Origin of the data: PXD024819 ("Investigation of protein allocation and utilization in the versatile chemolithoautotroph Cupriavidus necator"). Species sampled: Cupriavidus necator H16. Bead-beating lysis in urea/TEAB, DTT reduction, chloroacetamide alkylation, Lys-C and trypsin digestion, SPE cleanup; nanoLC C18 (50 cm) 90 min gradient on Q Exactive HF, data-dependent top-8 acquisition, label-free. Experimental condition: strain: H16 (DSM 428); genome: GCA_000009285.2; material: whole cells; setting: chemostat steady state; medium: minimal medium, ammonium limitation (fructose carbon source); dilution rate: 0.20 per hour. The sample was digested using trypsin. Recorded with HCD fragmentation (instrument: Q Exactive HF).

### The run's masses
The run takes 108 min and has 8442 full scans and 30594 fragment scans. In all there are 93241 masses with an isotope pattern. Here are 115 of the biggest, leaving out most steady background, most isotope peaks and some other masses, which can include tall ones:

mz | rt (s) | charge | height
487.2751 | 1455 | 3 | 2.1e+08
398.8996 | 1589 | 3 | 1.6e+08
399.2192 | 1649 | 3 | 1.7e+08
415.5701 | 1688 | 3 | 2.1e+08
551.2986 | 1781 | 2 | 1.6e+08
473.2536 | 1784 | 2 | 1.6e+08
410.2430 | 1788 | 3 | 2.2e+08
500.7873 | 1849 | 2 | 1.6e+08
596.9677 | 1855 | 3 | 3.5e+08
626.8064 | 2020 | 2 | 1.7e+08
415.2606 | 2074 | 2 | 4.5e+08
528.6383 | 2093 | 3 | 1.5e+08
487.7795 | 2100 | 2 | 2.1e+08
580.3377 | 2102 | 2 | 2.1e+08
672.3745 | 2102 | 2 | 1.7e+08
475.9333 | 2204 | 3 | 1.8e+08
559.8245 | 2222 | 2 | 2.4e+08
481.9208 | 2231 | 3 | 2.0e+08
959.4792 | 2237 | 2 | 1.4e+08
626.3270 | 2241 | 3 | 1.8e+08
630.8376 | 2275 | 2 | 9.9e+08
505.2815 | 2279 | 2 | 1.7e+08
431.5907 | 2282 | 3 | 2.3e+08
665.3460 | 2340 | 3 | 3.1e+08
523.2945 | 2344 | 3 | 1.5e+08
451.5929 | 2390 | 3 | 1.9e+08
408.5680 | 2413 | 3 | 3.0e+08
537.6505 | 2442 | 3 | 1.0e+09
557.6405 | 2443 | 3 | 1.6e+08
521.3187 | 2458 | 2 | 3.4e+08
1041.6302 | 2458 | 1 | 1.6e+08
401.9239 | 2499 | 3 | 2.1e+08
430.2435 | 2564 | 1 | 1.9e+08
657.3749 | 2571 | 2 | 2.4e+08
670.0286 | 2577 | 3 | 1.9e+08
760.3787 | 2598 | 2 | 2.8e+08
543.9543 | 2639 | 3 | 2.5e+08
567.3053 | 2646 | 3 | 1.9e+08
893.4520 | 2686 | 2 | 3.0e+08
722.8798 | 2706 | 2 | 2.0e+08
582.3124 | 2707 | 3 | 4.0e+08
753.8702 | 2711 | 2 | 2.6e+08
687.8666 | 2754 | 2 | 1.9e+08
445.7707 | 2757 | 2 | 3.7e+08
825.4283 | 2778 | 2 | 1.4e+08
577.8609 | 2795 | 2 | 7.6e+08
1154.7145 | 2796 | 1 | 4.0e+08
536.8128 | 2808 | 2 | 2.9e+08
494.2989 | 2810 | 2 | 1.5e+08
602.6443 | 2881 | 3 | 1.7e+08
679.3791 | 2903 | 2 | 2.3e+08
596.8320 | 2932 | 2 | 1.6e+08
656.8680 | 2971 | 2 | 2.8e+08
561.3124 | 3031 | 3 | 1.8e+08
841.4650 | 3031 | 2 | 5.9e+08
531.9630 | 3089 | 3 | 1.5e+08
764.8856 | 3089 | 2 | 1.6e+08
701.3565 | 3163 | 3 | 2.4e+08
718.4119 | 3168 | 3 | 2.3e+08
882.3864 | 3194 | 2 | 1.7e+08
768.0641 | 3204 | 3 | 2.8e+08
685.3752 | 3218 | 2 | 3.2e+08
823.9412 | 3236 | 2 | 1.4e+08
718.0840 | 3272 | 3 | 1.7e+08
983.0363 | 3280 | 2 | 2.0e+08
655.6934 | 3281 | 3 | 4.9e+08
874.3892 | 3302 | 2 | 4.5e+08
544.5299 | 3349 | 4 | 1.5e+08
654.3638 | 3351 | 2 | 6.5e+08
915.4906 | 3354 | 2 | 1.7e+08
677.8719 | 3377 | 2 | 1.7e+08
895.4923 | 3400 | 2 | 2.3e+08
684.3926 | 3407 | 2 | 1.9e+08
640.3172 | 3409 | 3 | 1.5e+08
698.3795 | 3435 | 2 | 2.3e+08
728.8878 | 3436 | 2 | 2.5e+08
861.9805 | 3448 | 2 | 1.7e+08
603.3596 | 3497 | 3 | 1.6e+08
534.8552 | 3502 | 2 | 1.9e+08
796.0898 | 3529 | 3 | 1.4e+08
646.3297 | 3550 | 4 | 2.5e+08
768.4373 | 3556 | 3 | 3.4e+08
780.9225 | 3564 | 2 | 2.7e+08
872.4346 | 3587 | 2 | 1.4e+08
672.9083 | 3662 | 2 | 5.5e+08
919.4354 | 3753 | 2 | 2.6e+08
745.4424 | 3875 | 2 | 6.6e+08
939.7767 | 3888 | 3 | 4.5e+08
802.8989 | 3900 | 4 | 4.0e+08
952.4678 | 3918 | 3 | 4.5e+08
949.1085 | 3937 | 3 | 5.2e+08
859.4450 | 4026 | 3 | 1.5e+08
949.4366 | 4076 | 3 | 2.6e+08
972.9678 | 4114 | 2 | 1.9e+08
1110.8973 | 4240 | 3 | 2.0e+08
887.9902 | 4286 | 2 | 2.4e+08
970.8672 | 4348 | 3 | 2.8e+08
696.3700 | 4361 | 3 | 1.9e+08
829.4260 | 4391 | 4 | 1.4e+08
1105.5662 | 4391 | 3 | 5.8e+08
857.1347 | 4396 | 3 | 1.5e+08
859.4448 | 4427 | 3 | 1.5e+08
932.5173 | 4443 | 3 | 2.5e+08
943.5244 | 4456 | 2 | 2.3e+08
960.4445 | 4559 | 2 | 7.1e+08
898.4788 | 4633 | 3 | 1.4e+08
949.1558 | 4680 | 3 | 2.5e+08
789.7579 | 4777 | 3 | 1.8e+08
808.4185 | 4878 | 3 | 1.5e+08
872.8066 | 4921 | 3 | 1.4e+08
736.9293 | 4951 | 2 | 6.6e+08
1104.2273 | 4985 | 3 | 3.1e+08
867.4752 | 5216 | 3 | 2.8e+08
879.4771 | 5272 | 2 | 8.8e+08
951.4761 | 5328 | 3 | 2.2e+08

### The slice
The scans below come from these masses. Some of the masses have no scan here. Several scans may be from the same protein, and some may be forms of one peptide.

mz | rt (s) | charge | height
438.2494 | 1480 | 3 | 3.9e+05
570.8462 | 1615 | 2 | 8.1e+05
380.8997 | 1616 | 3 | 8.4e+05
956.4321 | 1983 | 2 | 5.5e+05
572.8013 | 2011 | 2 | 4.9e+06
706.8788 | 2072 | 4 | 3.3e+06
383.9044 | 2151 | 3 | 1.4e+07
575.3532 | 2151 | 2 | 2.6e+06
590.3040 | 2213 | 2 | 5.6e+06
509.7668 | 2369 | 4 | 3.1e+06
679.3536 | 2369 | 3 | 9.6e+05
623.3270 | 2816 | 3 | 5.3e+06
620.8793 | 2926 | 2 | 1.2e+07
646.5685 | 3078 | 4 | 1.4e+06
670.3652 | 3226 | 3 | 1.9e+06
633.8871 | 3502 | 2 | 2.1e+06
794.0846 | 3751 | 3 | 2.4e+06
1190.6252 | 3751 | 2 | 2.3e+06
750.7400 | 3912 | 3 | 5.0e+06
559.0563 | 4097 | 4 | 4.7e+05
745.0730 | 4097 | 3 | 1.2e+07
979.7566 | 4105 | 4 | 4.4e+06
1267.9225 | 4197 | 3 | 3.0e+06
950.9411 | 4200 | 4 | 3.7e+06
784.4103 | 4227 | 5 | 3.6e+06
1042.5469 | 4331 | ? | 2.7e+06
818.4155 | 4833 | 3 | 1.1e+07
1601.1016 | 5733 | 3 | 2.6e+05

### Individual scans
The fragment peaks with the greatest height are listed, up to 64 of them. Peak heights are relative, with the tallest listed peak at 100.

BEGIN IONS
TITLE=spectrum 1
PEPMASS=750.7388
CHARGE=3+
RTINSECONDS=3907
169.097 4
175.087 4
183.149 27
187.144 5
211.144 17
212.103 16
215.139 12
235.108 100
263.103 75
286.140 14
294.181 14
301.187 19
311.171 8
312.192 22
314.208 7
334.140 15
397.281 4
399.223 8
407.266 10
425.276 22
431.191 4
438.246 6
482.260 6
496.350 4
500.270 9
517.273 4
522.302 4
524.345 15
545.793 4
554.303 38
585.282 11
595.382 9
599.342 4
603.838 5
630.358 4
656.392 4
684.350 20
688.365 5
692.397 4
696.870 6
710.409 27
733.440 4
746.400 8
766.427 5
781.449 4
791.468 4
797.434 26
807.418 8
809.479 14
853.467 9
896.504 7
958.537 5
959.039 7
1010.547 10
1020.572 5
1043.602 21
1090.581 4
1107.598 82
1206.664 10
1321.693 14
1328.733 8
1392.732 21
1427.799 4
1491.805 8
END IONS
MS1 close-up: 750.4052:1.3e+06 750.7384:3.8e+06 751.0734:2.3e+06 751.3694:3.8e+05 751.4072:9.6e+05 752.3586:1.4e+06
Assigned peaks: 301.187: y3, 438.246: y4, 585.282: y5, 684.350: y6, 797.434: y7, 399.223: y7^2, 896.504: y8, 1010.547: y9, 1107.598: y10, 554.303: y10^2, 1206.664: y11, 603.838: y11^2, 1321.693: y12, 1392.732: y13, 696.870: y13^2, 1491.805: y14, 746.400: y14^2, 853.467: y16^2, 958.537: y18^2, 263.103: b2, 334.140: b3, 431.191: b4, 733.440: y7-64, 1043.602: y10-64, 1090.581: y10-17, 522.302: y10-64^2, 545.793: y10-17^2, 1328.733: y13-64, 1427.799: y14-64, 235.108: a2, 169.097: internal AP, 183.149: internal PI-28, 187.144: internal IT-28, 211.144: internal PI, 212.103: internal PN, 215.139: internal IT, 286.140: internal VAD, 294.181: internal PIT-18, 311.171: internal VPN, 312.192: internal PIT, 314.208: internal TLV, 425.276: internal PITL, 524.345: internal PITLV, 595.382: internal PITLVA, 959.039: y18^2+i
Call: DFAPITLVADVPNVLVM(ox)HPGK as its M+1 isotope (very strong)
Protein: Probable extra-cytoplasmic solute receptor (H16_A2772, Q0K820)

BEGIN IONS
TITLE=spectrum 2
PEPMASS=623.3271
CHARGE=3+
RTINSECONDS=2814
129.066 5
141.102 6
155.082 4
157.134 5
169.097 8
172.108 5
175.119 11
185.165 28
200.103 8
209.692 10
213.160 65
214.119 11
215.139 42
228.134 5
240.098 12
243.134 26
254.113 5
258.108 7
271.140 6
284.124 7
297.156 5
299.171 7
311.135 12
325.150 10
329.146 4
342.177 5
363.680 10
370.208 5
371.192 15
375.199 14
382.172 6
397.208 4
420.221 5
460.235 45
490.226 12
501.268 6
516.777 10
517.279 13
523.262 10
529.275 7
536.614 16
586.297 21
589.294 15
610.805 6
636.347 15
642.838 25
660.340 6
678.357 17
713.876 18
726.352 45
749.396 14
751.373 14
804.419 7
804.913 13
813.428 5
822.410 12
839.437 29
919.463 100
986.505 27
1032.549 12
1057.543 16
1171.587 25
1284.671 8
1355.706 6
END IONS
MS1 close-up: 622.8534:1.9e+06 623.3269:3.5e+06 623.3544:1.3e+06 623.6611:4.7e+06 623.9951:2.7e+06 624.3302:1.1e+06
Assigned peaks: 175.119: y1, 375.199: y3, 490.226: y4, 589.294: y5, 726.352: y6, 363.680: y6^2, 839.437: y7, 420.221: y7^2, 986.505: y8, 1057.543: y9, 529.275: y9^2, 1171.587: y10, 586.297: y10^2, 1284.671: y11, 642.838: y11^2, 1355.706: y12, 678.357: y12^2, 713.876: y13^2, 749.396: y14^2, 813.428: y15^2, 243.134: b2, 371.192: b3, 822.410: y7-17, 804.419: y15-18^2, 804.913: y15-17^2, 215.139: a2, 172.108: internal QA-28, 200.103: internal QA, 214.119: internal AAA, 228.134: internal LN, 240.098: internal EQ-18, 258.108: internal EQ, 271.140: internal QAA, 299.171: internal ALN, 311.135: internal EQA-18, 329.146: internal EQA, 342.177: internal QAAA, 370.208: internal AALN
Call: IEQAAALNAFIHVDAER (very strong)
Protein: Glutamyl-tRNA(Gln) amidotransferase subunit A (gatA, Q0KFF8)

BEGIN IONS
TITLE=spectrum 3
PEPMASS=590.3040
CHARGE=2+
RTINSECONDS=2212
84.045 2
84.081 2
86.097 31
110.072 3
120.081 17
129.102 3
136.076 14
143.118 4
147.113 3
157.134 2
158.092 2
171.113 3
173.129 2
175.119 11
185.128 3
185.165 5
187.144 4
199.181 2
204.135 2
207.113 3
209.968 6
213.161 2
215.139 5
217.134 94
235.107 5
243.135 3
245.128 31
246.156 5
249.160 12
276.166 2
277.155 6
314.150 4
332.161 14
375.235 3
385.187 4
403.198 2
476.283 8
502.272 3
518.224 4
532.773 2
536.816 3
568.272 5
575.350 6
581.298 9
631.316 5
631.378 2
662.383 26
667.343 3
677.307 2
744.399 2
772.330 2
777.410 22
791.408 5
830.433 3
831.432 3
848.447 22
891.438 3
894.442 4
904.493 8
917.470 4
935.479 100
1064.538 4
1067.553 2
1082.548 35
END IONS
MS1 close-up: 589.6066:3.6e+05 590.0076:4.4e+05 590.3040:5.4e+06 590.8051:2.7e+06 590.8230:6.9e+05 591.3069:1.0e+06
Assigned peaks: 175.119: y1, 375.235: y3, 476.283: y4, 575.350: y5, 662.383: y6, 777.410: y7, 848.447: y8, 935.479: y9, 1082.548: y10, 245.128: b2, 332.161: b3, 403.198: b4, 518.224: b5, 158.092: y1-17, 830.433: y8-18, 917.470: y9-18, 1064.538: y10-18, 532.773: y10-18^2, 314.150: b3-18, 385.187: b4-18, 217.134: a2, 581.298: parent-18^2, 207.113: internal FS-28, 235.107: internal FS, 86.097: immonium L/I, 120.081: immonium F
Call: PFSADSVTSLR (very strong)
Protein: Glutamyl-tRNA(Gln) amidotransferase subunit A (gatA, Q0KFF8)
Probably co-isolated: IYLC(cam)NSVIAK (2+, m/z 590.82): 147.113: y1, 277.155: b2, 631.378: y6, 791.408: y7, 904.493: y8, 1067.553: y9

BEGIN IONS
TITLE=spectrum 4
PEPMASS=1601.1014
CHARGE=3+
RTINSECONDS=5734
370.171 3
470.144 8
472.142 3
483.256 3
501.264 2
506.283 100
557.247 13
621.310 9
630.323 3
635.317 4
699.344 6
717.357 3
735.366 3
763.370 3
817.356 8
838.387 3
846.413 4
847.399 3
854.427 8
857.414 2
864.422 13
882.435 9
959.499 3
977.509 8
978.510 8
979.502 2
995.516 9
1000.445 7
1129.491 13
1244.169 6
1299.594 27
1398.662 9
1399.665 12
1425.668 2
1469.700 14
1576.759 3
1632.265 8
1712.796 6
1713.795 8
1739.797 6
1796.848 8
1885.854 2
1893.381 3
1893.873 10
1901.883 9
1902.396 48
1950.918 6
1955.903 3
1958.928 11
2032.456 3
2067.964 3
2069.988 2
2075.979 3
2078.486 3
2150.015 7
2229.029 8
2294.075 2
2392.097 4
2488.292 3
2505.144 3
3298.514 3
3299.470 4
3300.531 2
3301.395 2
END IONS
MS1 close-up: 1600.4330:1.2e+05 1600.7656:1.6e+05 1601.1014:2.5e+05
Assigned peaks: no ion series assigned
Call: no confident match

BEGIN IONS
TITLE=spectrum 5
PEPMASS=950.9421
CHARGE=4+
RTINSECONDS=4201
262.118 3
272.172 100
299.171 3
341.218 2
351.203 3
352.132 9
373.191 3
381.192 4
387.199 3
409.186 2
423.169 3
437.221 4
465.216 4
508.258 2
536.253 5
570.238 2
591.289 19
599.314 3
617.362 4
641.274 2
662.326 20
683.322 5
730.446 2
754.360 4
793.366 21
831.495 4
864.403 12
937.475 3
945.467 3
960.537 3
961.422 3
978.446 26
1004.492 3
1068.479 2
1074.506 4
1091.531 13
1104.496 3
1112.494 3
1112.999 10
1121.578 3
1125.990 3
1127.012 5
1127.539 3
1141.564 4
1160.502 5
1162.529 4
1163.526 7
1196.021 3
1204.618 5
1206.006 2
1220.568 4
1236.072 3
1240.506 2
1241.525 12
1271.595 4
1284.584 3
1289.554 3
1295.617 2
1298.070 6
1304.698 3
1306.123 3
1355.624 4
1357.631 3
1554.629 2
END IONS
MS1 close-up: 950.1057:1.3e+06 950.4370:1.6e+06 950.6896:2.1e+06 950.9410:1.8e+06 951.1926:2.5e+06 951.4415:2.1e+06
Assigned peaks: 272.172: y2, 387.199: y3, 591.289: y5, 662.326: y6, 793.366: y7, 864.403: y8, 978.446: y9, 1091.531: y10, 1204.618: y11, 352.132: b3, 465.216: b4, 536.253: b5, 683.322: b6, 754.360: b7, 1284.584: b12, 1355.624: b13, 1068.479: b21^2, 1125.990: b22^2, 1206.006: b23^2, 1241.525: b24^2, 1298.070: b25^2, 961.422: y9-17, 1074.506: y10-17, 1289.554: b25-17^2, 437.221: a4, 508.258: a5, 299.171: internal LNA, 341.218: internal LLN, 373.191: internal GMIA
Call: YGMIAFASSLDQAGPMAHSAEDC(cam)ALLLNAMAGFDPR as its M+2 isotope (very strong)
Protein: Glutamyl-tRNA(Gln) amidotransferase subunit A (gatA, Q0KFF8)

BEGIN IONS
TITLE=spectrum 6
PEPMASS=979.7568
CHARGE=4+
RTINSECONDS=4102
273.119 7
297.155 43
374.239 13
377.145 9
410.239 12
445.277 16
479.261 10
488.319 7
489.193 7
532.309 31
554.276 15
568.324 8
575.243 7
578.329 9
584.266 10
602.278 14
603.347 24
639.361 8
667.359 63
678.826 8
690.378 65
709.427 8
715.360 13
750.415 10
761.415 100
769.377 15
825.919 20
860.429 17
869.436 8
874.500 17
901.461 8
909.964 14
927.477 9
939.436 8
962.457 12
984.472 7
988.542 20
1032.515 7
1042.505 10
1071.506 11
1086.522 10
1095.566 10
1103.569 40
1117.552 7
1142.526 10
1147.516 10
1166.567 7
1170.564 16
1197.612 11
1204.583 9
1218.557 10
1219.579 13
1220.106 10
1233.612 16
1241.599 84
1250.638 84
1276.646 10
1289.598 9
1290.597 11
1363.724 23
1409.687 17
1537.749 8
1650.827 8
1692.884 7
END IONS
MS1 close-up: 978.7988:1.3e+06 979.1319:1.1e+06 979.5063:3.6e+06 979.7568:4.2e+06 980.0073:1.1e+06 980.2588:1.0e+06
Assigned peaks: 374.239: y3, 445.277: y4, 532.309: y5, 603.347: y6, 690.378: y7, 761.415: y8, 874.500: y9, 988.542: y10, 1103.569: y11, 1250.638: y12, 1363.724: y13, 1692.884: y16, 554.276: b5, 667.359: b6, 927.477: b8, 1042.505: b9, 1170.564: b11, 1241.599: b12, 1409.687: b14, 1537.749: b15, 769.377: b15^2, 1650.827: b16, 825.919: b16^2, 869.436: b17^2, 1233.612: y12-17, 860.429: b17-18^2, 909.964: b18-18^2, 639.361: a6, 273.119: internal SGQ, 297.155: internal PAQ, 377.145: internal FDN, 410.239: internal PAQL, 575.243: internal PYN(deam)GAA
Call: VSMVHIPYN(deam)GAAPAQLSVLSGQTDLIFDNLASASANIK as its M+2 isotope (strong)
Protein: Probable extra-cytoplasmic solute receptor (H16_A2772, Q0K820)

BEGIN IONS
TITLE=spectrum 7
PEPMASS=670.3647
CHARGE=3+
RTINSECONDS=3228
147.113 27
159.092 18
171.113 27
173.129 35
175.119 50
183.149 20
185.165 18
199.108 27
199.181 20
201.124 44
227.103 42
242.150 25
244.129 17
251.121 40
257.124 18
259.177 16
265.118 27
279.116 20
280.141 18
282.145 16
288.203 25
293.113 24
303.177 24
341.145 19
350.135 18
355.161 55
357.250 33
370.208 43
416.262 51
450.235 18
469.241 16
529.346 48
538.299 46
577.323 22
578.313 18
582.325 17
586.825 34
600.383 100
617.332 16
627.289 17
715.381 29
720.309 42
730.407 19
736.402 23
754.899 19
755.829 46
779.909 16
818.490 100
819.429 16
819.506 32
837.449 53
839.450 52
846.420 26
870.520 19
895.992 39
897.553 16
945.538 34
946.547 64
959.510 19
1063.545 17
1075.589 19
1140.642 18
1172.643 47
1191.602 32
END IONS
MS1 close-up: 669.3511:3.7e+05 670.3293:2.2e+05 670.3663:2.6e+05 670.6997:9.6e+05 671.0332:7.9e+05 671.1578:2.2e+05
Assigned peaks: 175.119: y1, 303.177: y2, 416.262: y3, 529.346: y4, 600.383: y5, 818.490: y7, 946.547: y8, 1075.589: y9, 1172.643: y10, 586.825: y10^2, 171.113: b2, 242.150: b3, 370.208: b4, 538.299: b6, 736.402: b8, 837.449: b9, 1063.545: b11, 1191.602: b12, 578.313: y10-17^2, 450.235: b5-17, 819.429: b9-18, 199.108: internal PT, 227.103: internal PE, 257.124: internal GAQ, 355.161: internal PEQ
Call: IGAQPAPTTPEQFAALIQR (very strong)
Protein: Probable extra-cytoplasmic solute receptor (H16_A2772, Q0K820)

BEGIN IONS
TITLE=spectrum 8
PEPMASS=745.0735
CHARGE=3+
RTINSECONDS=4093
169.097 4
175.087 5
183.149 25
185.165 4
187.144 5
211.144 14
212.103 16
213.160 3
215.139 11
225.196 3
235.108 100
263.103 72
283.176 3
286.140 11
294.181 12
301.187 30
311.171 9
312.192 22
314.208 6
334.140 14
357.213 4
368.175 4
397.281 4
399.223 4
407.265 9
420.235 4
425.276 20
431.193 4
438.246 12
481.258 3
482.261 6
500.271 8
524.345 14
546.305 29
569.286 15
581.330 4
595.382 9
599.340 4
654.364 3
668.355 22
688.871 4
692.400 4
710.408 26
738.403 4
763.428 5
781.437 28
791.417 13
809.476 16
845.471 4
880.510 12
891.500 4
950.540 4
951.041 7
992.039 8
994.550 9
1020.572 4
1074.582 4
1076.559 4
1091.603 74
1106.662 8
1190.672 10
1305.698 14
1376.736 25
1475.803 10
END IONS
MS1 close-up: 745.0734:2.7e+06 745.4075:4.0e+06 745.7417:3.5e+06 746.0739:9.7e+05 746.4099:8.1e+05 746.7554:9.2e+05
Assigned peaks: 301.187: y3, 438.246: y4, 569.286: y5, 668.355: y6, 781.437: y7, 880.510: y8, 994.550: y9, 1091.603: y10, 546.305: y10^2, 1190.672: y11, 1305.698: y12, 1376.736: y13, 688.871: y13^2, 1475.803: y14, 738.403: y14^2, 845.471: y16^2, 950.540: y18^2, 263.103: b2, 334.140: b3, 431.193: b4, 283.176: y3-18, 420.235: y4-18, 1074.582: y10-17, 235.108: a2, 169.097: internal AP, 183.149: internal PI-28, 185.165: internal LV-28, 187.144: internal IT-28, 211.144: internal PI, 212.103: internal PN, 213.160: internal LV, 215.139: internal IT, 286.140: internal VAD, 294.181: internal PIT-18, 311.171: internal VPN, 312.192: internal PIT, 314.208: internal TLV, 368.175: internal VMH, 399.223: internal LVAD, 425.276: internal PITL, 481.258: internal LVMH, 524.345: internal PITLV, 595.382: internal PITLVA, 654.364: internal PNVLVM, 951.041: y18^2+i
Call: DFAPITLVADVPNVLVMHPGK (very strong)
Protein: Probable extra-cytoplasmic solute receptor (H16_A2772, Q0K820)

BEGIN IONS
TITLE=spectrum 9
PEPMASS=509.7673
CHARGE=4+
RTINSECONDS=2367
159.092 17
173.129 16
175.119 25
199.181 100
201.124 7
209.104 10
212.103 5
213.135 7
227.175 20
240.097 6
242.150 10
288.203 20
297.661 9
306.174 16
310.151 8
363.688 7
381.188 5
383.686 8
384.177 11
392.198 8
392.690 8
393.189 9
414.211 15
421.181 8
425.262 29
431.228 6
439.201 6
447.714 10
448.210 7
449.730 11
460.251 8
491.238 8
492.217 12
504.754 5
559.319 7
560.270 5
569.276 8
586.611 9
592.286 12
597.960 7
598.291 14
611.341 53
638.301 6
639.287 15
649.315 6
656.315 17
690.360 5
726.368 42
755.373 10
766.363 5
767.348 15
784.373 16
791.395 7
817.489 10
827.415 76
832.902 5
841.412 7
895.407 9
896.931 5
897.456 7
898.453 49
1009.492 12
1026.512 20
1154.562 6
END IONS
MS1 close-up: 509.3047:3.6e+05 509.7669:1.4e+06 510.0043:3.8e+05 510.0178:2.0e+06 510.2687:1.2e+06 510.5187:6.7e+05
Assigned peaks: 175.119: y1, 288.203: y2, 425.262: y3, 213.135: y3^2, 611.341: y4, 306.174: y4^2, 726.368: y5, 363.688: y5^2, 827.415: y6, 414.211: y6^2, 898.453: y7, 449.730: y7^2, 1026.512: y8, 1154.562: y9, 755.373: y12^2, 841.412: y14^2, 227.175: b2, 297.661: y4-17^2, 1009.492: y8-17, 504.754: y8-18^2, 569.276: y9-17^2, 832.902: y14-17^2, 896.931: y15-17^2, 199.181: a2, 209.104: internal AH, 242.150: internal LQ, 310.151: internal TAH, 381.188: internal TAHA, 159.092: immonium W
Call: LLQTAHAFQQATDWHLR (very strong)
Protein: Glutamyl-tRNA(Gln) amidotransferase subunit A (gatA, Q0KFF8)

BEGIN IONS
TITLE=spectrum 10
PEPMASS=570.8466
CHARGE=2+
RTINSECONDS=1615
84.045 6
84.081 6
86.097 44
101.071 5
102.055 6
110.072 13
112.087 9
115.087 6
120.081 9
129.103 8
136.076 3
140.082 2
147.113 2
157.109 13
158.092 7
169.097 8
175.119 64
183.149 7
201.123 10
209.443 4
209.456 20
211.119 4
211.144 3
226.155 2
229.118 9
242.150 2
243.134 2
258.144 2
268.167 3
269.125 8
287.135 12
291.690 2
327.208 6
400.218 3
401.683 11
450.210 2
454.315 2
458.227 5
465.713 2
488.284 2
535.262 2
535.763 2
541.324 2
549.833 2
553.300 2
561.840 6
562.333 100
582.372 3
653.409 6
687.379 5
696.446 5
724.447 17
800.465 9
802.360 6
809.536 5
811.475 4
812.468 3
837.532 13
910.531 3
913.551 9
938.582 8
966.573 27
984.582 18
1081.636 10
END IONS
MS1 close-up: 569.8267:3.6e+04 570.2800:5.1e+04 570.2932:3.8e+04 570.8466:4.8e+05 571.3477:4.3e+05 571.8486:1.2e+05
Assigned peaks: 175.119: y1, 488.284: y4, 687.379: y6, 800.465: y7, 913.551: y8, 984.582: y9, 454.315: b4, 582.372: b5, 291.690: b5^2, 653.409: b6, 327.208: b6^2, 724.447: b7, 837.532: b8, 966.573: b9, 157.109: y1-18, 158.092: y1-17, 287.135: y2-17, 400.218: y3-17, 211.119: b2-17, 809.536: a8, 938.582: a9, 561.840: parent-18^2, 562.333: parent-17^2, 242.150: internal IQ, 243.134: internal IE, 84.045: immonium E-18, 86.097: immonium L/I, 101.071: immonium Q, 102.055: immonium E, 112.087: immonium R-17
Call: RAIIQAAIER (very strong)
Protein: Electron transport complex subunit RsxB (rnfB, Q0KCI2)

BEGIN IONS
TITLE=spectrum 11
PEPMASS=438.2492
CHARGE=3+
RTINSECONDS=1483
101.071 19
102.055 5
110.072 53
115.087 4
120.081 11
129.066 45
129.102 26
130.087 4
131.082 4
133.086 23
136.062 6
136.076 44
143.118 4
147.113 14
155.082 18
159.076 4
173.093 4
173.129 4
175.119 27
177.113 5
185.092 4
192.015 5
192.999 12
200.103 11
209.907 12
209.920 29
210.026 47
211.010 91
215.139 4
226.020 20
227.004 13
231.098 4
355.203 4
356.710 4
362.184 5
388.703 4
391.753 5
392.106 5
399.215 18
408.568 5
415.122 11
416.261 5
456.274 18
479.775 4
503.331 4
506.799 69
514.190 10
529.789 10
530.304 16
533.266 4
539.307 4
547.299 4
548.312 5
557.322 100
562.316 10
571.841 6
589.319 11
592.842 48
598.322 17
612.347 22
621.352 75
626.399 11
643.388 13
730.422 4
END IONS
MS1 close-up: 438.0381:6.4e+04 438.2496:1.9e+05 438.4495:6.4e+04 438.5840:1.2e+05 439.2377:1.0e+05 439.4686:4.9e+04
Assigned peaks: 175.119: y1, 416.261: y4, 626.399: y6, 391.753: y7^2, 456.274: y8^2, 506.799: y9^2, 557.322: y10^2, 592.842: y11^2, 621.352: y12^2, 129.066: b2, 200.103: b3, 548.312: y10-18^2, 612.347: y12-18^2, 101.071: a2, 155.082: internal AT-18, 173.093: internal AT, 231.098: internal TE, 102.055: immonium E
Call: AGATTERPLAGLR (very strong)
Protein: Glutamyl-tRNA(Gln) amidotransferase subunit A (gatA, Q0KFF8)

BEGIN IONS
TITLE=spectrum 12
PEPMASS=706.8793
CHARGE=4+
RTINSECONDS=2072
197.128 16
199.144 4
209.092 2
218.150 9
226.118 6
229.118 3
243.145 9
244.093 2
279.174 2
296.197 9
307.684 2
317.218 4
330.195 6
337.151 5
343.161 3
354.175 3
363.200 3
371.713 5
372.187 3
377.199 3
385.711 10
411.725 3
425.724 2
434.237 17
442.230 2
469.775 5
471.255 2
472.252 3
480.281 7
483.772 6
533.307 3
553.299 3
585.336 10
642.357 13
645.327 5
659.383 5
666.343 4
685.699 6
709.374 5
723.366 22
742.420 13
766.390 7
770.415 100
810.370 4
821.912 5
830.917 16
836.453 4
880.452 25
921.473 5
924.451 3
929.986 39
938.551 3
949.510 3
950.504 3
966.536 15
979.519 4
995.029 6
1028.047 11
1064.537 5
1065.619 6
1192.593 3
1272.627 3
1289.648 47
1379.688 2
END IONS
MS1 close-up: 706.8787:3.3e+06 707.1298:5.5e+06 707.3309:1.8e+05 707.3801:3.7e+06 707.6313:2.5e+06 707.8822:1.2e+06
Assigned peaks: 218.150: y2, 317.218: y3, 480.281: y4, 666.343: y6, 723.366: y7, 836.453: y8, 1064.537: y11, 1192.593: y13, 1289.648: y14, 645.327: y14^2, 709.374: y15^2, 766.390: y16^2, 830.917: y17^2, 880.452: y18^2, 929.986: y19^2, 979.519: y20^2, 1028.047: y21^2, 685.699: y21^3, 472.252: b4, 585.336: b5, 642.357: b6, 770.415: b7, 385.711: b7^2, 434.237: b8^2, 966.536: b9, 483.772: b9^2, 533.307: b10^2, 995.029: b20^2, 1272.627: y14-17, 821.912: y17-18^2, 921.473: y19-17^2, 377.199: b7-17^2, 425.724: b8-17^2, 949.510: b9-17, 742.420: a7, 197.128: internal PV, 199.144: internal VV, 226.118: internal QP, 229.118: internal VE, 243.145: internal NK, 244.093: internal EN, 296.197: internal PVV, 343.161: internal VEN, 354.175: internal ENK-18, 372.187: internal ENK, 442.230: internal VVEN, 471.255: internal VENK
Call: LRDSLGQPVVVENKPGAGGNLGADYVAK (very strong)
Protein: Probable extra-cytoplasmic solute receptor (H16_A2772, Q0K820)

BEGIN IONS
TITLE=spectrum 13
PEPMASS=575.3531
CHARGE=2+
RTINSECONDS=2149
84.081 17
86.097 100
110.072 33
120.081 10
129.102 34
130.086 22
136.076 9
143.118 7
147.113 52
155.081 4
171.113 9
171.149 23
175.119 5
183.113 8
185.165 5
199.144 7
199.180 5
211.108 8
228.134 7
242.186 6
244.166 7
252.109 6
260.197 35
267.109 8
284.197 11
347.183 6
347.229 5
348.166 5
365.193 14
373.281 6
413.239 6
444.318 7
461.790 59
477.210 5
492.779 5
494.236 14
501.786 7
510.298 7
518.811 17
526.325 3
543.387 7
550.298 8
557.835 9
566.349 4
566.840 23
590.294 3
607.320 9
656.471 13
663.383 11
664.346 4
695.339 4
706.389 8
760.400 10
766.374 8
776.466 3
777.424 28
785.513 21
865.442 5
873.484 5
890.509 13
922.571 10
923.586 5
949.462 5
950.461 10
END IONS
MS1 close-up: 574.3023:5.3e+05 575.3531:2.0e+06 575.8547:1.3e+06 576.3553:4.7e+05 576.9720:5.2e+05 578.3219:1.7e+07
Assigned peaks: 147.113: y1, 260.197: y2, 373.281: y3, 444.318: y4, 543.387: y5, 656.471: y6, 785.513: y7, 922.571: y8, 461.790: y8^2, 518.811: y9^2, 228.134: b2, 365.193: b3, 494.236: b4, 607.320: b5, 706.389: b6, 777.424: b7, 890.509: b8, 129.102: y1-18, 130.086: y1-17, 242.186: y2-18, 510.298: y9-17^2, 211.108: b2-17, 347.183: b3-18, 348.166: b3-17, 477.210: b4-17, 590.294: b5-17, 760.400: b7-17, 873.484: b8-17, 566.349: parent-18^2, 566.840: parent-17^2, 143.118: internal VA-28, 171.113: internal VA, 252.109: internal NH, 267.109: internal HE, 284.197: internal IVA, 413.239: internal EIVA, 84.081: immonium K-17, 86.097: immonium L/I, 110.072: immonium H
Call: LNHEIVAILK (very strong)
Protein: Probable extra-cytoplasmic solute receptor (H16_A2772, Q0K820)

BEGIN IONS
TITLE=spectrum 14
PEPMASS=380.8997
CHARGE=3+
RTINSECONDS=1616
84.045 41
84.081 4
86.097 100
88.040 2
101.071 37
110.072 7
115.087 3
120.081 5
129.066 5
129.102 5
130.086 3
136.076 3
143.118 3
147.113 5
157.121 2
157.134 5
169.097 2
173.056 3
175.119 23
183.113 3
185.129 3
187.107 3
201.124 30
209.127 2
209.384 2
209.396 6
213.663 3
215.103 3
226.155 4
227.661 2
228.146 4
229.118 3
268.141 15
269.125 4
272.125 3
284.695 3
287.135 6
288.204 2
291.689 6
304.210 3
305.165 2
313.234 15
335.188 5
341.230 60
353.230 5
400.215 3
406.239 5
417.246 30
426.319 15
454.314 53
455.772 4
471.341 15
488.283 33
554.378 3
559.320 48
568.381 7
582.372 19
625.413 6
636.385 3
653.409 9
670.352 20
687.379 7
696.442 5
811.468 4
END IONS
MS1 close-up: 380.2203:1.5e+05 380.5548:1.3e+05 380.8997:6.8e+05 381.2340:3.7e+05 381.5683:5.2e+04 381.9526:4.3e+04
Same neutral mass as scan 10, at another charge and at about the same time. The peaks in common include scan 10's b4, b5, b5^2, b6, y1, y4 and y6.
Assigned peaks: 175.119: y1, 417.246: y3, 209.127: y3^2, 488.283: y4, 559.320: y5, 687.379: y6, 228.146: b2, 341.230: b3, 454.314: b4, 227.661: b4^2, 582.372: b5, 291.689: b5^2, 653.409: b6, 287.135: y2-17, 400.215: y3-17, 670.352: y6-17, 335.188: y6-18^2, 636.385: b6-17, 313.234: a3, 426.319: a4, 554.378: a5, 625.413: a6, 157.134: internal AI-28, 185.129: internal AI, 84.045: immonium E-18, 86.097: immonium L/I, 101.071: immonium Q
Call: RAIIQAAIER (very strong)
Protein: Electron transport complex subunit RsxB (rnfB, Q0KCI2)

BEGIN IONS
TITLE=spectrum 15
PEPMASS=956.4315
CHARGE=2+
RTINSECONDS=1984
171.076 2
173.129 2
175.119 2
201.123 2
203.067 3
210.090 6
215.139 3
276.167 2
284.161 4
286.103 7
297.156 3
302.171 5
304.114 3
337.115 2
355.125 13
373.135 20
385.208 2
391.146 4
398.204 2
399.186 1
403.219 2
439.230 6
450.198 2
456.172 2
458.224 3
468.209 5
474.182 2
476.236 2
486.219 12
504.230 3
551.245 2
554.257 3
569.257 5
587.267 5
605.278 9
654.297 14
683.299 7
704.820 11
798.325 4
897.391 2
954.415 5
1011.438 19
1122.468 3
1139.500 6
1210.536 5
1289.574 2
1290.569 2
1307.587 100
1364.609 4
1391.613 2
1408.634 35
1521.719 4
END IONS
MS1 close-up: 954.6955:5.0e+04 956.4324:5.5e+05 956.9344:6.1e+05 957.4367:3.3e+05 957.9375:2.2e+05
Assigned peaks: 175.119: y1, 276.167: y2, 439.230: y3, 554.257: y4, 683.299: y5, 798.325: y6, 897.391: y7, 954.415: y8, 1011.438: y9, 1139.500: y10, 1210.536: y11, 1307.587: y12, 654.297: y12^2, 1408.634: y13, 704.820: y13^2, 1521.719: y14, 203.067: b2, 304.114: b3, 391.146: b4, 504.230: b5, 605.278: b6, 1122.468: y10-17, 1289.574: y12-18, 1290.569: y12-17, 1391.613: y13-17, 286.103: b3-18, 373.135: b4-18, 486.219: b5-18, 587.267: b6-18, 476.236: a5, 173.129: internal SI-28, 201.123: internal SI, 215.139: internal IT, 284.161: internal TSI-18, 297.156: internal PAQ, 302.171: internal TSI, 398.204: internal TPAQ, 403.219: internal TSIT
Call: DSTSITPAQGGVDEDYTR (very strong)
Protein: Glutamyl-tRNA(Gln) amidotransferase subunit A (gatA, Q0KFF8)

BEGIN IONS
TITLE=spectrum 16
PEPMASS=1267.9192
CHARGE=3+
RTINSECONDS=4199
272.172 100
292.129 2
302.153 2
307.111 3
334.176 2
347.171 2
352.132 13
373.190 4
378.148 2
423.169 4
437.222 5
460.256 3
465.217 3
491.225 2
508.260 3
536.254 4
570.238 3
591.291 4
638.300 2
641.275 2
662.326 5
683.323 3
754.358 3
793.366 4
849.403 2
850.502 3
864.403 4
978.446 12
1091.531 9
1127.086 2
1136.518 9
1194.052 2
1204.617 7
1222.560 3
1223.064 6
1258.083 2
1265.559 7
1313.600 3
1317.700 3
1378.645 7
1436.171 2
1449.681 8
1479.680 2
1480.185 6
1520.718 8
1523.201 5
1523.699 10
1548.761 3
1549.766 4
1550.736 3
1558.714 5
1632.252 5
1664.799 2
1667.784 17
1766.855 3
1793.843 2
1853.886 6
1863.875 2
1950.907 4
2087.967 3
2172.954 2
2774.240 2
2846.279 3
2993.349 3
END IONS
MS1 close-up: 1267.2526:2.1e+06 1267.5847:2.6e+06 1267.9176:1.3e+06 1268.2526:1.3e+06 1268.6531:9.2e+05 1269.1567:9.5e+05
Assigned peaks: 272.172: y2, 591.291: y5, 662.326: y6, 793.366: y7, 864.403: y8, 978.446: y9, 1091.531: y10, 1204.617: y11, 1317.700: y12, 1548.761: y14, 1863.875: y17, 1950.907: y18, 2087.967: y19, 1194.052: y22^2, 1222.560: y23^2, 1258.083: y24^2, 1436.171: y27^2, 1479.680: y28^2, 1523.201: y29^2, 1558.714: y30^2, 1632.252: y31^2, 1667.784: y32^2, 352.132: b3, 465.217: b4, 536.254: b5, 683.323: b6, 754.358: b7, 1136.518: y21-18^2, 1313.600: y25-17^2, 437.222: a4, 508.260: a5, 302.153: internal GMI, 373.190: internal GMIA, 1223.064: y23^2+i, 1480.185: y28^2+i, 1523.699: y29^2+i, 1549.766: y14+i
Call: YGMIAFASSLDQAGPMAHSAEDC(cam)ALLLNAMAGFDPR as its M+3 isotope (very strong)
Protein: Glutamyl-tRNA(Gln) amidotransferase subunit A (gatA, Q0KFF8)

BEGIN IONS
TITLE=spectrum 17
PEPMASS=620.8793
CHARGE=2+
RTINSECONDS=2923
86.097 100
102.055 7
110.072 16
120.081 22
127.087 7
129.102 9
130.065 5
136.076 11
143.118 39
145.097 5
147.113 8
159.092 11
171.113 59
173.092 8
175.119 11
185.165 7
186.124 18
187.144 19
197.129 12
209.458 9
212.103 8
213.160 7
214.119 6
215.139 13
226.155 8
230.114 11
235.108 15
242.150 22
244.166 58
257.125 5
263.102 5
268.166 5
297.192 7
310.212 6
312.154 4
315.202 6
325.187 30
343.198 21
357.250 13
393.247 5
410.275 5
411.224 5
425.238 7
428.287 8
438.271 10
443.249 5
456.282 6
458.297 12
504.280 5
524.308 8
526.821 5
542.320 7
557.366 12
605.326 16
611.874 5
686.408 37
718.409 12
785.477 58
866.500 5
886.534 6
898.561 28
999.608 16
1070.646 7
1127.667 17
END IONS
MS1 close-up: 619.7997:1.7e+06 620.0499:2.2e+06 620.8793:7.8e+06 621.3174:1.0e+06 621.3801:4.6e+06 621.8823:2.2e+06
Assigned peaks: 147.113: y1, 244.166: y2, 357.250: y3, 458.297: y4, 557.366: y5, 686.408: y6, 785.477: y7, 898.561: y8, 999.608: y9, 1070.646: y10, 1127.667: y11, 171.113: b2, 242.150: b3, 343.198: b4, 456.282: b5, 129.102: y1-18, 226.155: y2-18, 526.821: y10-18^2, 325.187: b4-18, 438.271: b5-18, 866.500: b9-18, 143.118: a2, 315.202: a4, 428.287: a5, 611.874: parent-18^2, 145.097: internal AT-28, 173.092: internal AT, 185.165: internal LV-28, 187.144: internal TL-28, 197.129: internal TL-18, 212.103: internal GAT-18, 213.160: internal LV, 215.139: internal TL, 230.114: internal GAT, 443.249: internal TLVE, 86.097: immonium L/I, 102.055: immonium E
Call: LGATLVEVTLPK (very strong)
Protein: Glutamyl-tRNA(Gln) amidotransferase subunit A (gatA, Q0KFF8)

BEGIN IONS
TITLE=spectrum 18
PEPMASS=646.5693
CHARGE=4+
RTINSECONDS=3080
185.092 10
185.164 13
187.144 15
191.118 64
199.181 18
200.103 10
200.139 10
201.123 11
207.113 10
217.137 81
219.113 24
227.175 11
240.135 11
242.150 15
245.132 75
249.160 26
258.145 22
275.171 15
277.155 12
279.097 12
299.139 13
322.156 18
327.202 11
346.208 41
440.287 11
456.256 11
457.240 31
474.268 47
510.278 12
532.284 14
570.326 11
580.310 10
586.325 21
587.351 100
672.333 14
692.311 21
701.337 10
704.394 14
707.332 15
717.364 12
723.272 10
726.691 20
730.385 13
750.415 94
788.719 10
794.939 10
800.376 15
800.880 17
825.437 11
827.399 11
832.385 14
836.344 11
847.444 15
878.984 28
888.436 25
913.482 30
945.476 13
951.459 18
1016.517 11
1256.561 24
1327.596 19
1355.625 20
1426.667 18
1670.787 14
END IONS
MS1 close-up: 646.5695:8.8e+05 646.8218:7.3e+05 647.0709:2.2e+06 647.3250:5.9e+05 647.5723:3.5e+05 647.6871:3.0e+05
Assigned peaks: 275.171: y2, 346.208: y3, 474.268: y4, 587.351: y5, 750.415: y6, 913.482: y7, 457.240: y7^2, 245.132: b2, 800.376: b14^2, 1670.787: b15, 258.145: y2-17, 456.256: y4-18, 570.326: y5-17, 951.459: y16-17^2, 217.137: a2, 200.103: internal QA, 201.123: internal LS, 242.150: internal LQ, 249.160: internal YL-28, 277.155: internal YL, 279.097: internal YD, 800.880: b14^2+i
Call: IMVGTYVLSHGYYDAYYLQAQK (strong)
Protein: Glutamyl-tRNA(Gln) amidotransferase subunit A (gatA, Q0KFF8)
Probably co-isolated: VLNIVPSLDTPVC(cam)QASAR (3+, m/z 647.35): 327.202: b3, 440.287: b4, 532.284: y5, 692.311: y6, 888.436: y8

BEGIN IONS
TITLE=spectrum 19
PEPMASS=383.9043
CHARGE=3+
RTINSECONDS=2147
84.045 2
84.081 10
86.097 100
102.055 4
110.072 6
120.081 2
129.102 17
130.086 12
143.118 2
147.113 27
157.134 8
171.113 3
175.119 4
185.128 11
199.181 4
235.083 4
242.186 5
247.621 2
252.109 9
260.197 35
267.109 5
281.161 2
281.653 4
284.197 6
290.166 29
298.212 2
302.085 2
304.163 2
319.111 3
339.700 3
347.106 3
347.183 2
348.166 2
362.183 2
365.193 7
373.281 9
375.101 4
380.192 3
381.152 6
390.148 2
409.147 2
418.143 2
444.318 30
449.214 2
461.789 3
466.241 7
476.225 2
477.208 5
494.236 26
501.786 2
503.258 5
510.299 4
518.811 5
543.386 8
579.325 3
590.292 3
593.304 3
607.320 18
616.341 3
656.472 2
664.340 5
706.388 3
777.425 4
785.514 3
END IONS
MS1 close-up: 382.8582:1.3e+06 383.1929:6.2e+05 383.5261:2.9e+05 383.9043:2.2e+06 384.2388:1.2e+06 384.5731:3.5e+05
Same neutral mass as scan 13, at another charge and at about the same time. The peaks in common include scan 13's y2, y3, y4, y5, y6, y7, y8^2 and y9^2.
Assigned peaks: 147.113: y1, 260.197: y2, 373.281: y3, 444.318: y4, 543.386: y5, 656.472: y6, 785.514: y7, 461.789: y8^2, 518.811: y9^2, 365.193: b3, 494.236: b4, 247.621: b4^2, 607.320: b5, 304.163: b5^2, 706.388: b6, 777.425: b7, 129.102: y1-18, 130.086: y1-17, 242.186: y2-18, 510.299: y9-17^2, 347.183: b3-18, 348.166: b3-17, 476.225: b4-18, 477.208: b4-17, 590.292: b5-17, 466.241: a4, 579.325: a5, 143.118: internal VA-28, 157.134: internal AI-28, 171.113: internal VA, 185.128: internal AI, 252.109: internal NH, 267.109: internal HE, 284.197: internal IVA, 298.212: internal AIL, 362.183: internal HEI-18, 380.192: internal HEI, 381.152: internal NHE, 84.045: immonium E-18, 84.081: immonium K-17, 86.097: immonium L/I, 102.055: immonium E, 110.072: immonium H
Call: LNHEIVAILK (very strong)
Protein: Probable extra-cytoplasmic solute receptor (H16_A2772, Q0K820)

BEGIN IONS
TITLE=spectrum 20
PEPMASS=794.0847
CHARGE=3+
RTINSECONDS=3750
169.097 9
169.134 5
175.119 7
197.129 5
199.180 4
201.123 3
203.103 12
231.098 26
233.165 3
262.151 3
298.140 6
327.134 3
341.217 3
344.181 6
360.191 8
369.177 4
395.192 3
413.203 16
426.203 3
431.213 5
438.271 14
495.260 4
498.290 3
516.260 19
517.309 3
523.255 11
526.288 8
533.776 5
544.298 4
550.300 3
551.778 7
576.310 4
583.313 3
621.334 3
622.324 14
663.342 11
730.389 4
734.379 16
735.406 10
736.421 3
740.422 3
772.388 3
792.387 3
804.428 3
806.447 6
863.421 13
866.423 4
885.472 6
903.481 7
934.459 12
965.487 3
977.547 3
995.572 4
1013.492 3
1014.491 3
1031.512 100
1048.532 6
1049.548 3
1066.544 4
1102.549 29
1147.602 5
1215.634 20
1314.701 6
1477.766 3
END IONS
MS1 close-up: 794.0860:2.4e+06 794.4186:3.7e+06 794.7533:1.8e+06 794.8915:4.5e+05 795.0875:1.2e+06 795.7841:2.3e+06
Assigned peaks: 175.119: y1, 262.151: y2, 576.310: y5, 663.342: y6, 734.379: y7, 863.421: y8, 934.459: y9, 1031.512: y10, 516.260: y10^2, 1102.549: y11, 551.778: y11^2, 1215.634: y12, 1314.701: y13, 1477.766: y14, 231.098: b2, 344.181: b3, 431.213: b4, 544.298: b5, 740.422: b7, 903.481: b8, 1066.544: b9, 1013.492: y10-18, 1014.491: y10-17, 413.203: b4-18, 526.288: b5-18, 885.472: b8-18, 1048.532: b9-18, 1147.602: b10-18, 203.103: a2, 169.097: internal AP, 169.134: internal PV-28, 197.129: internal PV, 201.123: internal LS, 298.140: internal PAE, 327.134: internal YY, 360.191: internal PVY, 369.177: internal APAE, 426.203: internal VYY, 523.255: internal PVYY, 622.324: internal PVYYV, 735.406: internal PVYYVI
Call: TELSIPVYYVIAPAEASSNLSR (very strong)
Protein: Glutamyl-tRNA(Gln) amidotransferase subunit A (gatA, Q0KFF8)

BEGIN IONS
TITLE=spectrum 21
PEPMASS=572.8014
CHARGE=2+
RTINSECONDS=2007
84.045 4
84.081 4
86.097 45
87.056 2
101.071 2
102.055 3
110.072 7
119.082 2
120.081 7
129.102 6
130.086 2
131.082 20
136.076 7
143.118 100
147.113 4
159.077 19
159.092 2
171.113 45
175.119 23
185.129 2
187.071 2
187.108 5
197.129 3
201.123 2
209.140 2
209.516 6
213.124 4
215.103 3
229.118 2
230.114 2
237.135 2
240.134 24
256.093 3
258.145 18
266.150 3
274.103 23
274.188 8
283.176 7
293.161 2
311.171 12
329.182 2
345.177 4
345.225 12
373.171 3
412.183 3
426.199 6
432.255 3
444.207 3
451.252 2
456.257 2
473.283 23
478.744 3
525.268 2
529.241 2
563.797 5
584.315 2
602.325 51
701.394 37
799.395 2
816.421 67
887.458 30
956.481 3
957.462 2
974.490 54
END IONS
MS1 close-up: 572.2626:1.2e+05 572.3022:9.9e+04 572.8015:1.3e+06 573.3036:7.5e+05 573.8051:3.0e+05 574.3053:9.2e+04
Assigned peaks: 175.119: y1, 274.188: y2, 345.225: y3, 473.283: y4, 602.325: y5, 701.394: y6, 816.421: y7, 887.458: y8, 974.490: y9, 171.113: b2, 258.145: b3, 329.182: b4, 444.207: b5, 456.257: y4-17, 584.315: y5-18, 799.395: y7-17, 956.481: y9-18, 957.462: y9-17, 478.744: y9-18^2, 240.134: b3-18, 311.171: b4-18, 426.199: b5-18, 525.268: b6-18, 143.118: a2, 563.797: parent-18^2, 131.082: internal SA-28, 159.077: internal SA, 187.071: internal AD, 187.108: internal DV-28, 201.123: internal LS, 215.103: internal DV, 229.118: internal VE, 256.093: internal SAD-18, 274.103: internal SAD, 373.171: internal SADV, 84.045: immonium E-18, 86.097: immonium L/I, 101.071: immonium Q, 102.055: immonium E
Call: GLSADVEQAVR (very strong)
Protein: Glutamyl-tRNA(Gln) amidotransferase subunit A (gatA, Q0KFF8)

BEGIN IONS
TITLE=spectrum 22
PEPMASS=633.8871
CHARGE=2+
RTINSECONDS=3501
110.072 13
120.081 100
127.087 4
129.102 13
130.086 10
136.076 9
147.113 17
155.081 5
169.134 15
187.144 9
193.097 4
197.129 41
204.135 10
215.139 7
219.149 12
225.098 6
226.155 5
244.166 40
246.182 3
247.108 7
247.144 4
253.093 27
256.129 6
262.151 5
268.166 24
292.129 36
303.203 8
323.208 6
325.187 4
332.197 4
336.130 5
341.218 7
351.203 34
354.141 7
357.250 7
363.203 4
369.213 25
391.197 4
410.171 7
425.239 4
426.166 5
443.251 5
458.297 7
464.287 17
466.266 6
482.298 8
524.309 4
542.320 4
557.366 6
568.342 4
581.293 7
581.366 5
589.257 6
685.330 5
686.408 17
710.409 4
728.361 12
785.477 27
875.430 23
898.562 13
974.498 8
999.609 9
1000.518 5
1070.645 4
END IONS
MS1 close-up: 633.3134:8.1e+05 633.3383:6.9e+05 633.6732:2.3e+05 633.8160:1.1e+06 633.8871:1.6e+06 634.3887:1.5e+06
Against scan 17, this peptide measures about 26.02 Da heavier. The peaks in common include that scan's y3, y4, y5, y6, y7, y8, y9 and y10. Moved by the same mass: that scan's b2 to 197.129, b3 to 268.166, b4 to 369.213, b5 to 482.298.
Assigned peaks: 147.113: y1, 244.166: y2, 357.250: y3, 458.297: y4, 557.366: y5, 686.408: y6, 785.477: y7, 898.562: y8, 999.609: y9, 1070.645: y10, 197.129: b2, 268.166: b3, 369.213: b4, 482.298: b5, 581.366: b6, 710.409: b7, 129.102: y1-18, 130.086: y1-17, 226.155: y2-18, 351.203: b4-18, 464.287: b5-18, 169.134: a2, 341.218: a4, 187.144: internal TL-28, 215.139: internal TL, 443.251: internal TLVE
Call: (+26)-LGATLVEVTLPK (strong)
Protein: Glutamyl-tRNA(Gln) amidotransferase subunit A (gatA, Q0KFF8)

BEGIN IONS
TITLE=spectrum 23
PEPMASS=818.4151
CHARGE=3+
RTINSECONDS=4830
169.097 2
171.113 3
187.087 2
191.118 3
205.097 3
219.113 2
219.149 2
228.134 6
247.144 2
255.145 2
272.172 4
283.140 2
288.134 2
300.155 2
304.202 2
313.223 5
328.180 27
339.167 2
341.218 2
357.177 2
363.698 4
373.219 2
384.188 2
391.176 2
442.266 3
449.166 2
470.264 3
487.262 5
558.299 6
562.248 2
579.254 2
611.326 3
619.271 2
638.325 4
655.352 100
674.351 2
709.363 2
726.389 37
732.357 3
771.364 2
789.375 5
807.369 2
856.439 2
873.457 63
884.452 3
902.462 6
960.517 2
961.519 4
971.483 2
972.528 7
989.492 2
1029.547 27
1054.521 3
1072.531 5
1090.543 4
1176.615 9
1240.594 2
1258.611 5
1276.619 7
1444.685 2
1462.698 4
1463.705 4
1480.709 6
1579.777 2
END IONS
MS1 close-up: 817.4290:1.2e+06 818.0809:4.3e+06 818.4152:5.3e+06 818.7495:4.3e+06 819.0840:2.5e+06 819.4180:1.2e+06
Assigned peaks: 272.172: y2, 373.219: y3, 487.262: y4, 558.299: y5, 655.352: y6, 328.180: y6^2, 726.389: y7, 363.698: y7^2, 873.457: y8, 972.528: y9, 1029.547: y10, 1176.615: y11, 171.113: b2, 228.134: b3, 341.218: b4, 470.264: b5, 674.351: b7, 789.375: b8, 902.462: b9, 989.492: b10, 1090.543: b11, 1276.619: b12, 1480.709: b14, 1579.777: b15, 255.145: y2-17, 638.325: y6-17, 709.363: y7-17, 856.439: y8-17, 771.364: b8-18, 884.452: b9-18, 971.483: b10-18, 1072.531: b11-18, 1258.611: b12-18, 1462.698: b14-18, 313.223: a4, 442.266: a5, 169.097: internal AP, 191.118: internal FA-28, 205.097: internal GF, 219.113: internal FA, 219.149: internal VF-28, 247.144: internal VF, 283.140: internal PAN, 288.134: internal TW, 300.155: internal GLE, 357.177: internal GLEG, 384.188: internal PANT, 391.176: internal WFG, 449.166: internal EGFD, 1463.705: b14-18+i
Call: GLGLEGFDISTWFGVFAPANTPR as its M+1 isotope (very strong)
Protein: Probable extra-cytoplasmic solute receptor (H16_A2772, Q0K820)

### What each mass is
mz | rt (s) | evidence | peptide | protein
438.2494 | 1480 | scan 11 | AGATTERPLAGLR | gatA
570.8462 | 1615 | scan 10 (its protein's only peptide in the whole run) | RAIIQAAIER | rnfB (rests on one peptide)
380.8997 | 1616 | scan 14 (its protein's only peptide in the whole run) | RAIIQAAIER | rnfB (rests on one peptide)
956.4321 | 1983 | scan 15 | DSTSITPAQGGVDEDYTR | gatA
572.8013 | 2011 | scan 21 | GLSADVEQAVR | gatA
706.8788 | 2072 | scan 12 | LRDSLGQPVVVENKPGAGGNLGADYVAK | Probable extra-cytoplasmic solute receptor (Q0K820)
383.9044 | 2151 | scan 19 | LNHEIVAILK | Probable extra-cytoplasmic solute receptor (Q0K820)
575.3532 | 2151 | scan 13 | LNHEIVAILK | Probable extra-cytoplasmic solute receptor (Q0K820)
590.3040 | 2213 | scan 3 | PFSADSVTSLR | gatA
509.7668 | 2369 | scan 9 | LLQTAHAFQQATDWHLR | gatA
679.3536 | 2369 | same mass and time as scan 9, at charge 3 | LLQTAHAFQQATDWHLR | gatA
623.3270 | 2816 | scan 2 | IEQAAALNAFIHVDAER | gatA
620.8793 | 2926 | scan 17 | LGATLVEVTLPK | gatA
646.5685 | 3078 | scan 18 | IMVGTYVLSHGYYDAYYLQAQK | gatA
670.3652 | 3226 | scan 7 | IGAQPAPTTPEQFAALIQR | Probable extra-cytoplasmic solute receptor (Q0K820)
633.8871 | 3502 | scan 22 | (+26)-LGATLVEVTLPK | gatA
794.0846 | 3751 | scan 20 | TELSIPVYYVIAPAEASSNLSR | gatA
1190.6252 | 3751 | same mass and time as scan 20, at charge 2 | TELSIPVYYVIAPAEASSNLSR | gatA
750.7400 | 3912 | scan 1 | DFAPITLVADVPNVLVM(ox)HPGK as its M+1 isotope | Probable extra-cytoplasmic solute receptor (Q0K820)
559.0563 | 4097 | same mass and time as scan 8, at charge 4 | DFAPITLVADVPNVLVMHPGK | Probable extra-cytoplasmic solute receptor (Q0K820)
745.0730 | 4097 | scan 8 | DFAPITLVADVPNVLVMHPGK | Probable extra-cytoplasmic solute receptor (Q0K820)
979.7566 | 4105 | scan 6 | VSMVHIPYN(deam)GAAPAQLSVLSGQTDLIFDNLASASANIK as its M+2 isotope | Probable extra-cytoplasmic solute receptor (Q0K820)
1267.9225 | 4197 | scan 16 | YGMIAFASSLDQAGPMAHSAEDC(cam)ALLLNAMAGFDPR as its M+3 isotope | gatA
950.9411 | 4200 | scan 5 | YGMIAFASSLDQAGPMAHSAEDC(cam)ALLLNAMAGFDPR as its M+2 isotope | gatA
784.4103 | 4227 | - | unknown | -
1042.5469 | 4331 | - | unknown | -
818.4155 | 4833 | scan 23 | GLGLEGFDISTWFGVFAPANTPR as its M+1 isotope | Probable extra-cytoplasmic solute receptor (Q0K820)
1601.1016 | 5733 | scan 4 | unknown | -

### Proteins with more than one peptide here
- Scans 1, 6, 7, 8, 12, 13, 19 and 23: 6 peptides of Probable extra-cytoplasmic solute receptor (H16_A2772, Q0K820). These scans cover residues 54-81, 114-134, 181-218, 248-270, 276-285 and 296-314 of its 331 residues.
- Scans 2, 3, 5, 9, 11, 15, 16, 17, 18, 20, 21 and 22: 10 peptides of Glutamyl-tRNA(Gln) amidotransferase subunit A (gatA, Q0KFF8). These scans cover residues 2-12, 36-52, 202-255, 262-274, 285-295, 304-337, 373-394 and 480-496 of its 501 residues.